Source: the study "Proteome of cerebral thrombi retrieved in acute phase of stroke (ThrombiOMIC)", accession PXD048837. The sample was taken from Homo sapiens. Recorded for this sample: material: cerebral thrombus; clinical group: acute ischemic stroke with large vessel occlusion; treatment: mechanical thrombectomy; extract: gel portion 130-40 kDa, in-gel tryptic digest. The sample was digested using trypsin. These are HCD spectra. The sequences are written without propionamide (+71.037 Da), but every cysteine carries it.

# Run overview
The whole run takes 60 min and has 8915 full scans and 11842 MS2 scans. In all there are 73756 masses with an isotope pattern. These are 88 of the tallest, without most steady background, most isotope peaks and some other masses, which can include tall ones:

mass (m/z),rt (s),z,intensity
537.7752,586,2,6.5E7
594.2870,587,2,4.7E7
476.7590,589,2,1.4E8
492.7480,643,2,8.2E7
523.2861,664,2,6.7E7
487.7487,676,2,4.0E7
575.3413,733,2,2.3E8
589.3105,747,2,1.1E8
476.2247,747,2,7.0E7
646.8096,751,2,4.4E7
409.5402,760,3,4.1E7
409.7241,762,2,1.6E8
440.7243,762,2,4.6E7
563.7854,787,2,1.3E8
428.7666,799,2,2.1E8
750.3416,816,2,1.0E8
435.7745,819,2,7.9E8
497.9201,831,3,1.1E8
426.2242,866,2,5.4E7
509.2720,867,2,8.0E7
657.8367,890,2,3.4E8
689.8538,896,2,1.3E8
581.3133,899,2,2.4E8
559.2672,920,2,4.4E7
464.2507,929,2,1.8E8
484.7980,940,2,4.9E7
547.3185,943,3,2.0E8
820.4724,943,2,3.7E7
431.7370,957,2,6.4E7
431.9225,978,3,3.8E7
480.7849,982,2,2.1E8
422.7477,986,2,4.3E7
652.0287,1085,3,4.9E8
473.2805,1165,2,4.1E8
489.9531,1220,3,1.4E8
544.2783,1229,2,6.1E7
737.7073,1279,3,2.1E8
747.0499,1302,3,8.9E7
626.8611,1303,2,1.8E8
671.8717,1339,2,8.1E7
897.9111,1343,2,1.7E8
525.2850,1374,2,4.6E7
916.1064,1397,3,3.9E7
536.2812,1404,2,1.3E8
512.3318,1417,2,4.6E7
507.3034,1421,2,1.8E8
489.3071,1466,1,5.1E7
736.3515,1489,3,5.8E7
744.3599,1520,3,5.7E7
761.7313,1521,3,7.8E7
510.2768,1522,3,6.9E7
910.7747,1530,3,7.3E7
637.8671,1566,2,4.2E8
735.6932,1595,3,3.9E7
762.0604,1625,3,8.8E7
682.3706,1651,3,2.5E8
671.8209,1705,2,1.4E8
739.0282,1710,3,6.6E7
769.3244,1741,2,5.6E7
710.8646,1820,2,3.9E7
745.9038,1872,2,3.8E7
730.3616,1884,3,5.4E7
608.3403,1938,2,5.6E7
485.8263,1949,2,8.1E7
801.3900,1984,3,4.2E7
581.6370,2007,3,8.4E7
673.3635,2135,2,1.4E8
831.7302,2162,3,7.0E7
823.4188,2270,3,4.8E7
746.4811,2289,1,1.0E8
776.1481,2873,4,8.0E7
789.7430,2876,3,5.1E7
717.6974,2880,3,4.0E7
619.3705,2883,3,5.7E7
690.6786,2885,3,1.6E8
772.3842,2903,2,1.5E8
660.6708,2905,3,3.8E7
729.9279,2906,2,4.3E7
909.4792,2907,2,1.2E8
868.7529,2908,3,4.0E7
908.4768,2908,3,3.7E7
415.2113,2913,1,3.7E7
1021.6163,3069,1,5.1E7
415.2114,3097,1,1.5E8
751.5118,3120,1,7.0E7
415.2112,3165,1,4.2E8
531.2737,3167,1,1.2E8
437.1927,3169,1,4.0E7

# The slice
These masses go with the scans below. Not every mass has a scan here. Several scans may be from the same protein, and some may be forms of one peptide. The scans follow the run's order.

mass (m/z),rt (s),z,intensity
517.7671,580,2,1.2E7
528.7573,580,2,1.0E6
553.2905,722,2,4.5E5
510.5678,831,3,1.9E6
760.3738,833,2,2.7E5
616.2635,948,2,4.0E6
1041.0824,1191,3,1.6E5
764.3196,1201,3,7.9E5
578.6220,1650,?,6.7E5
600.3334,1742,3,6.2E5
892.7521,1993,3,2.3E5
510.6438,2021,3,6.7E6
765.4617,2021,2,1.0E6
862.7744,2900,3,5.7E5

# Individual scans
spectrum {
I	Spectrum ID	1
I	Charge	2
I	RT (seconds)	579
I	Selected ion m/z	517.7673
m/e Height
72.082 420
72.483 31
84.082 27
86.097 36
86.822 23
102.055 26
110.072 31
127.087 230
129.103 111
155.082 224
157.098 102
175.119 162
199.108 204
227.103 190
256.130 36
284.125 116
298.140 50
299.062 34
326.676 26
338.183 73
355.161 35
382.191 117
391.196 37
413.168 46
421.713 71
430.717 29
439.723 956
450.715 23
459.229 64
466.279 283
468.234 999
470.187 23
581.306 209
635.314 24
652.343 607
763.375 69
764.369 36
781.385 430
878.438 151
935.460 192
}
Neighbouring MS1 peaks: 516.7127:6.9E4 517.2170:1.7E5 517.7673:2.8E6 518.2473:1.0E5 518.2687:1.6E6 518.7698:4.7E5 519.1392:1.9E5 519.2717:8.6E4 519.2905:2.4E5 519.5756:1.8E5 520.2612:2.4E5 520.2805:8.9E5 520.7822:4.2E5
Peak labels: 175.119 [y1 +R]; 338.183 [y2 +Y]; 466.279 [y3 +K]; 581.306 [y4 +D]; 652.343 [y5 +A]; 326.676 [y5^2+]; 781.385 [y6 +E]; 391.196 [y6^2+]; 878.438 [y7 +P]; 439.723 [y7^2+]; 935.460 [y8 +G]; 468.234 [y8^2+]; 157.098 [b2 +VG]; 430.717 [b8^2+]; 635.314 [y5-NH3]; 763.375 [y6-H2O]; 382.191 [y6-H2O^2+]; 459.229 [y8-H2O^2+]; 129.103 [a2]; 127.087 [int GP-CO]; 155.082 [int GP]; 199.108 [int PE-CO]; 227.103 [int PE]; 284.125 [int GPE]; 298.140 [int PEA]; 355.161 [int GPEA]; 413.168 [int PEAD]; 72.082 [immonium V]; 84.082 [immonium K-NH3]; 102.055 [immonium E]
Candidate: VGPEADKYR - 0.99
Protein: Fibrinogen gamma chain (FGG, P02679)

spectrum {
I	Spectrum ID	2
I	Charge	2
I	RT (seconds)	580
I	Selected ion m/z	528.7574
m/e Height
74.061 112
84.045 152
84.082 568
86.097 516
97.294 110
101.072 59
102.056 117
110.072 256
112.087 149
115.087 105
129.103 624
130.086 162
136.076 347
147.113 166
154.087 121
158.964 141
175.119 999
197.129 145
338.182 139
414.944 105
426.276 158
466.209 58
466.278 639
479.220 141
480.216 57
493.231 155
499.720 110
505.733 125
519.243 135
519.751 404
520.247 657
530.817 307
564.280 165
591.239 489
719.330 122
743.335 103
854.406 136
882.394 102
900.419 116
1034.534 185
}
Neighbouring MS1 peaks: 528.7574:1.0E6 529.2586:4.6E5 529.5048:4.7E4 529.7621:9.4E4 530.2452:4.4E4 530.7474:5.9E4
Against scan 1, this peptide measures about 21.98 Da heavier. Recurring here: scan 1's y1, y2 and y3. Shifted by that mass, divided by the ion's charge: that scan's y7 to 900.419, y8^2+ to 479.220.
Peak labels: 175.119 [y1 +R]; 338.182 [y2 +Y]; 466.278 [y3 +K]; 900.419 [y7]; 479.220 [y8^2+ +G]; 591.239 [b6]; 719.330 [b7 +K]; 882.394 [b8 +Y]; 564.280 [y4-NH3]; 129.103 [a2]; 854.406 [a8]; 519.751 [precursor-H2O^2+]; 520.247 [precursor-NH3^2+]; 84.082 [immonium K-NH3]; 112.087 [immonium R-NH3]; 136.076 [immonium Y]
Candidate: VGPEADKYR with a sodium ion in place of a proton (+21.982 Da); the site is not settled - 0.90
Protein: Fibrinogen gamma chain (FGG, P02679)

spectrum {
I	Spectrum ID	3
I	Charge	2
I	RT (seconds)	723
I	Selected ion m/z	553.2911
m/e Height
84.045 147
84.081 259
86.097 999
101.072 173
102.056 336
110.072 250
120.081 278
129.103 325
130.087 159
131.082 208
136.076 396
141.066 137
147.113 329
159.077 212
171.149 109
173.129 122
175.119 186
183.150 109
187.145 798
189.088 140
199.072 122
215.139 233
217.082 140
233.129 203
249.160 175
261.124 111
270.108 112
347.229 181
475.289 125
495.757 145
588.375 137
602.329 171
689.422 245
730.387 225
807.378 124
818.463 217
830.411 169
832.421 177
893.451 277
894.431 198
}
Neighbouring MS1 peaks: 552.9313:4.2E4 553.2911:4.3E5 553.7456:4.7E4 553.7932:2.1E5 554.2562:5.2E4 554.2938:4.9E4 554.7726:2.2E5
Peak labels: 147.113 [y1 +K]; 347.229 [y3 +SL]; 475.289 [y4 +Q]; 588.375 [y5 +L]; 689.422 [y6 +T]; 818.463 [y7 +E]; 159.077 [b2 +AS]; 129.103 [y1-H2O]; 130.087 [y1-NH3]; 141.066 [b2-H2O]; 270.108 [b3-H2O]; 131.082 [a2]; 84.045 [immonium E-H2O]; 84.081 [immonium K-NH3]; 86.097 [immonium L/I]; 101.072 [immonium Q]; 102.056 [immonium E]
Candidate: ASEETLQSLK - 0.99
Protein: SEC14-like protein 4 (SEC14L4, Q9UDX3)

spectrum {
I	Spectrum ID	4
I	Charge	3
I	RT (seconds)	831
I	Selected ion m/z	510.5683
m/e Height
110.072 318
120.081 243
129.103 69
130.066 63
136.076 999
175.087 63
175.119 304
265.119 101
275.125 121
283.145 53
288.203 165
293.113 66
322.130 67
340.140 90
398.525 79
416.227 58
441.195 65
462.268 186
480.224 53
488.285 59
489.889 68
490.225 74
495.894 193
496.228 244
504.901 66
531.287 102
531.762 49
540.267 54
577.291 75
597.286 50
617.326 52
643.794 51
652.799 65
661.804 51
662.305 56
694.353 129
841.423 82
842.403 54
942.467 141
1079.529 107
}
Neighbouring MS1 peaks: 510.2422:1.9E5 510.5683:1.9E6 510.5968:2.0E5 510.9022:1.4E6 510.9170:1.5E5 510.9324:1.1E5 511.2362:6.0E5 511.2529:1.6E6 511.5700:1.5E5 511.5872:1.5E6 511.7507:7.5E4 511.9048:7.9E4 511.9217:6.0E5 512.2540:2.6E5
Peak labels: 175.119 [y1 +R]; 288.203 [y2 +I]; 462.268 [y4 +SS]; 1079.529 [y9]; 540.267 [y9^2+]; 293.113 [b2 +YE]; 265.119 [a2]; 504.901 [precursor-NH3^3+]; 110.072 [immonium H]; 136.076 [immonium Y]
Candidate: YEASILTHDSSIR with a calcium ion in place of two protons (+37.947 Da) (unlocalised) - 0.40; alternatively another sequence or form - 0.60
Protein: Fibrinogen gamma chain (FGG, P02679), if the peptide is right

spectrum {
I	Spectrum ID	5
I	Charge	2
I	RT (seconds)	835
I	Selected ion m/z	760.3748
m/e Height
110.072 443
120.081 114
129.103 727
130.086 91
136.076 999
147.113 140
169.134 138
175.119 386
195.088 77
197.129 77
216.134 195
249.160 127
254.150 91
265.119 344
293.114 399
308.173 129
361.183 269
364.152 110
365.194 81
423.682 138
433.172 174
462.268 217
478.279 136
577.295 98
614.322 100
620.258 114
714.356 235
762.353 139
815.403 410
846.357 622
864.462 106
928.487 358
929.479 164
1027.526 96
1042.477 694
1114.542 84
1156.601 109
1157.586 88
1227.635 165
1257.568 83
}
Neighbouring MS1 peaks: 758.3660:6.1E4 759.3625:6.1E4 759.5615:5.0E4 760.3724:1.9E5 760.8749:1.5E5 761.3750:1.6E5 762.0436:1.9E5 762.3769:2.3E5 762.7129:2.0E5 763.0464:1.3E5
Peak labels: 175.119 [y1 +R]; 462.268 [y4 +SSI]; 577.295 [y5 +D]; 714.356 [y6 +H]; 815.403 [y7 +T]; 928.487 [y8 +L]; 1156.601 [y10 +S(+27.99)I]; 1227.635 [y11 +A]; 614.322 [y11^2+]; 293.114 [b2 +YE]; 364.152 [b3 +A]; 265.119 [a2]; 110.072 [immonium H]; 136.076 [immonium Y]
Candidate: YEAS(+27.99)ILTHDSSIR - 0.55; alternatively another sequence or form - 0.45
Protein: Fibrinogen gamma chain (FGG, P02679), if the peptide is right

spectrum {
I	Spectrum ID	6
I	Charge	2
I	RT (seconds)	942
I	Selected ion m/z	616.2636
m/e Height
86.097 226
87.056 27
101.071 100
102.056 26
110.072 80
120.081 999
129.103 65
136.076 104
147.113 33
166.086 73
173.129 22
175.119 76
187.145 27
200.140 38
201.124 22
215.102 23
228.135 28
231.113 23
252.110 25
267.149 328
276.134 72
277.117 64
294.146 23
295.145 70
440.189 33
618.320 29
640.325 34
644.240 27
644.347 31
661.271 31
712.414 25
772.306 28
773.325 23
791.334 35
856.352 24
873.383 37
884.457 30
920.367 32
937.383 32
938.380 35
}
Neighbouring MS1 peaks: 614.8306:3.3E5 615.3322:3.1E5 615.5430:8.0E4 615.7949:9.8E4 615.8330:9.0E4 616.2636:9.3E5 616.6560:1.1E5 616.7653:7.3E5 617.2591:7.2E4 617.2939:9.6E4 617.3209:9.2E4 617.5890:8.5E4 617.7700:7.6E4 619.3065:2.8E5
Peak labels: 166.086 [y1 +F]; 294.146 [y2 +Q]; 937.383 [y8]; 295.145 [b2 +FF]; 938.380 [b8]; 276.134 [y2-H2O]; 277.117 [y2-NH3]; 873.383 [y8-CH4SO]; 773.325 [b7-H2O]; 920.367 [b8-H2O]; 267.149 [a2]; 252.110 [int HN]; 440.189 [int TSHN]; 87.056 [immonium N]; 101.071 [immonium Q]; 110.072 [immonium H]; 120.081 [immonium F]
Candidate: FFTSHNGM(+15.99)QF - 0.70; alternatively another sequence or form - 0.30
Protein: Fibrinogen gamma chain (FGG, P02679), if the peptide is right

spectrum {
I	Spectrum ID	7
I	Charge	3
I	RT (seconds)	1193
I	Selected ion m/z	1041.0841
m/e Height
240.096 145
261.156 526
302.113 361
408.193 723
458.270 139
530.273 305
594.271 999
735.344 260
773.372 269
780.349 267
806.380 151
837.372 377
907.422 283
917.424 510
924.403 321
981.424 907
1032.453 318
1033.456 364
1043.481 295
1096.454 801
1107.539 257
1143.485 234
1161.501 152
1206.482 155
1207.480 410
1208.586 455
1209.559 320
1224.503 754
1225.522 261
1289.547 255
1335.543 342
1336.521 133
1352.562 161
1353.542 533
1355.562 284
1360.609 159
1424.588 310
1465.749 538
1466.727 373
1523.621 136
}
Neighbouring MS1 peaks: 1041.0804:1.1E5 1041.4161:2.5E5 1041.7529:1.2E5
Peak labels: 261.156 [y2 +NK]; 408.193 [y3 +M(+15.99)]; 594.271 [y4 +W]; 780.349 [y5 +W]; 837.372 [y6 +G]; 924.403 [y7 +S]; 981.424 [y8 +G]; 1096.454 [y9 +D]; 1224.503 [y10 +Q]; 1353.542 [y11 +E]; 1424.588 [y12 +A]; 530.273 [y4-CH4SO]; 773.372 [y6-CH4SO]; 917.424 [y8-CH4SO]; 1032.453 [y9-CH4SO]; 1207.480 [y10-NH3]; 1289.547 [y11-CH4SO]; 1335.543 [y11-H2O]; 1336.521 [y11-NH3]; 1206.482 [b10-NH3]; 302.113 [int WD]; 1033.456 [y9-CH4SO isotope]
Candidate: STWDNDNDKFEGNCAEQDGSGWWM(+15.99)NK - 0.99
Protein: Fibrinogen gamma chain (FGG, P02679)

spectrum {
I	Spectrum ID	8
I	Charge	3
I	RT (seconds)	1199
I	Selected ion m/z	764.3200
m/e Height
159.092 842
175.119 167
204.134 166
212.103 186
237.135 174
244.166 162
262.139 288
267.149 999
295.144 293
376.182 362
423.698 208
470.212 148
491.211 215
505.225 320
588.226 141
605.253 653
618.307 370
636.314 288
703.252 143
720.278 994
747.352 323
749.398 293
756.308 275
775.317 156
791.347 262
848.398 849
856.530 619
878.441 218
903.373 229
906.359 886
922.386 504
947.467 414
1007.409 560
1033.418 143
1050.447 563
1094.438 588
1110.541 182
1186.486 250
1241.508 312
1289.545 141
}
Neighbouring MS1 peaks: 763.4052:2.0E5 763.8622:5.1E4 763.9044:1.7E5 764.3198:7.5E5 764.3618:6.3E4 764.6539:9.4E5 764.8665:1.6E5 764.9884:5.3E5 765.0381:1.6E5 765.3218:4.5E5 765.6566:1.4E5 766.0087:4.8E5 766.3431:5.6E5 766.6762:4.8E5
Peak labels: 262.139 [y2 +DK]; 376.182 [y3 +N]; 491.211 [y4 +D]; 605.253 [y5 +N]; 720.278 [y6 +D]; 906.359 [y7 +W]; 1007.409 [y8 +T]; 1094.438 [y9 +S]; 1241.508 [y10 +F]; 295.144 [b2 +FF]; 791.347 [b7]; 922.386 [b8 +M]; 1050.447 [b9 +Q]; 588.226 [y5-NH3]; 703.252 [y6-NH3]; 1033.418 [b9-NH3]; 267.149 [a2]; 159.092 [immonium W]
Candidate: FFTSHNGMQFSTWDNDNDK - 0.99
Protein: Fibrinogen gamma chain (FGG, P02679)

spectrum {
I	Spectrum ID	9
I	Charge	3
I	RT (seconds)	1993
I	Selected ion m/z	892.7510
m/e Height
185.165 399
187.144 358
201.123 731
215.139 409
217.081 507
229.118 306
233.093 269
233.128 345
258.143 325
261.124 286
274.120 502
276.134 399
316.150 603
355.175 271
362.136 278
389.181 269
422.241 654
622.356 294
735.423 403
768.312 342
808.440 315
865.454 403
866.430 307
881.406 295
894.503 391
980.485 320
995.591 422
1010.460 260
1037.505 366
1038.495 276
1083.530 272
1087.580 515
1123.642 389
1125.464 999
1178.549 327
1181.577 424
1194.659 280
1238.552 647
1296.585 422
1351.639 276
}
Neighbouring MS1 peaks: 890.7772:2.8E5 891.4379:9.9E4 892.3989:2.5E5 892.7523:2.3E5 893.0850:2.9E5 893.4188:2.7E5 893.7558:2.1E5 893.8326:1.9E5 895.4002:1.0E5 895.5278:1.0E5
Peak labels: 422.241 [y3 +FQK]; 622.356 [y5 +TV]; 808.440 [y6 +W]; 865.454 [y7 +G]; 980.485 [y8 +N(+0.98)]; 1037.505 [y9 +G]; 1296.585 [y12 +DGS]; 258.143 [y2-NH3]
Candidate: ANQQFLVYCEIDGSGN(+0.98)GWTVFQK - 0.90
Protein: Fibrinogen gamma chain (FGG, P02679)

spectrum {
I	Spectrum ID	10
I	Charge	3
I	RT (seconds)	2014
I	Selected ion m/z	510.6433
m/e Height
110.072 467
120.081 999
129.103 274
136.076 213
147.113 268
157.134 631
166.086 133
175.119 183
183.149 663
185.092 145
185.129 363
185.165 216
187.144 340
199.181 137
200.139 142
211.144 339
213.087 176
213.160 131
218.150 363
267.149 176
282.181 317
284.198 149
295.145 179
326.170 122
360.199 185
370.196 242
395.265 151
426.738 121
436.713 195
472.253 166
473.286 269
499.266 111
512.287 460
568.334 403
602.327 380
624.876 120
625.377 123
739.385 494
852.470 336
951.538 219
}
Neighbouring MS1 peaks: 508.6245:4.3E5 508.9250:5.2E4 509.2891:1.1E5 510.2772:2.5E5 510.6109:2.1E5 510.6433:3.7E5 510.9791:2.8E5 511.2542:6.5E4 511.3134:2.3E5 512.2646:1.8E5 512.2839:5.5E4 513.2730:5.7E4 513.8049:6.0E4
Peak labels: 175.119 [y1 +R]; 360.199 [y4 +GAG]; 473.286 [y5 +L]; 602.327 [y6 +E]; 739.385 [y7 +H]; 370.196 [y7^2+]; 852.470 [y8 +L]; 426.738 [y8^2+]; 951.538 [y9 +V]; 568.334 [y11^2+ +AL]; 624.876 [y12^2+ +L]; 185.129 [b2 +AL]; 282.181 [b3 +P]; 395.265 [b4 +L]; 157.134 [a2]; 183.149 [int LP-CO]; 185.165 [int LV-CO]; 211.144 [int LP]; 213.160 [int LV]; 284.198 [int ALV]; 110.072 [immonium H]; 625.377 [y12^2+ isotope]
Candidate: ALPLALVLHELGAGR - 0.99
Protein: Thymidine phosphorylase (TYMP, P19971)

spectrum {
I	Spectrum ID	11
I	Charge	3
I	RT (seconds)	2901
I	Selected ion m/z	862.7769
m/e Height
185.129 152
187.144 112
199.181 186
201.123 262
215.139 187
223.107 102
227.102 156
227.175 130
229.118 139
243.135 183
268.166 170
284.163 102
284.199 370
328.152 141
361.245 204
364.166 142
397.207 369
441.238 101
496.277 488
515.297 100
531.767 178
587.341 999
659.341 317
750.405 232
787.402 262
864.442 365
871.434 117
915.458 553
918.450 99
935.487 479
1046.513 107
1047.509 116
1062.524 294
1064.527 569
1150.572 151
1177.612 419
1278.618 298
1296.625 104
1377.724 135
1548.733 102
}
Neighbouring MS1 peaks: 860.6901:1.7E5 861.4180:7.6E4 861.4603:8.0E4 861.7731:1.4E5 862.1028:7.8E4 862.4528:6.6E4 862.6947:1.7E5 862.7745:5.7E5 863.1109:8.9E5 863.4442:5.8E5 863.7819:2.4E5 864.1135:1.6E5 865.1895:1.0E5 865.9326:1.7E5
Peak labels: 361.245 [y3 +TLK]; 587.341 [y5 +PE]; 750.405 [y6 +Y]; 864.442 [y7 +N]; 935.487 [y8 +A]; 1064.527 [y9 +E]; 1177.612 [y10 +L]; 1377.724 [y12 +SI]; 268.166 [b3 +PAV]; 397.207 [b4 +E]; 496.277 [b5 +V]; 659.341 [b6 +Y]; 787.402 [b7 +Q]; 915.458 [b8 +Q]; 1062.524 [b9 +F]; 1296.625 [b11 +FS]; 918.450 [y8-NH3]; 1046.513 [y9-H2O]; 1047.509 [y9-NH3]; 1278.618 [b11-H2O]; 187.144 [int TL-CO]; 199.181 [int IL-CO]; 201.123 [int SI]; 215.139 [int TL]; 227.102 [int PE]; 227.175 [int IL]; 229.118 [int VE]; 243.135 [int LE]; 328.152 [int PET]; 441.238 [int PETL]
Candidate: PAVEVYQQFFSILEANYPETLK - 0.99
Protein: SEC14-like protein 4 (SEC14L4, Q9UDX3)

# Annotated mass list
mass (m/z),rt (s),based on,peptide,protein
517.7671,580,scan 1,VGPEADKYR,FGG
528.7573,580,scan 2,VGPEADKYR with a sodium ion in place of a proton (+21.982 Da) (unlocalised),FGG
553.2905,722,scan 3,ASEETLQSLK,SEC14L4
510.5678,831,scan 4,YEASILTHDSSIR + a calcium ion in place of two protons (+37.947 Da) (site open) (only a guess),"FGG, if the peptide is right"
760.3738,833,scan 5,YEAS(+27.99)ILTHDSSIR (uncertain),"FGG, if the peptide is right"
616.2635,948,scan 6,FFTSHNGM(+15.99)QF (uncertain),"FGG, if the peptide is right"
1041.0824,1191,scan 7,STWDNDNDKFEGNCAEQDGSGWWM(+15.99)NK,FGG
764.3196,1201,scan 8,FFTSHNGMQFSTWDNDNDK,FGG
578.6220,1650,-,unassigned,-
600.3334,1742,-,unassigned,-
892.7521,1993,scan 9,ANQQFLVYCEIDGSGN(+0.98)GWTVFQK,FGG
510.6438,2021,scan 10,ALPLALVLHELGAGR,TYMP
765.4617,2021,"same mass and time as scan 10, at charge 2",ALPLALVLHELGAGR,TYMP
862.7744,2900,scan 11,PAVEVYQQFFSILEANYPETLK,SEC14L4

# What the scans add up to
- Scans 1, 2, 7, 8 and 9: 4 peptides of Fibrinogen gamma chain (FGG, P02679). These scans cover residues 200-222, 293-301 and 329-364 of its 453 residues. Scans 4, 5 and 6 may belong here too.
- Scans 3 and 11: 2 peptides of SEC14-like protein 4 (SEC14L4, Q9UDX3). These scans cover residues 166-187 and 389-398 of its 406 residues.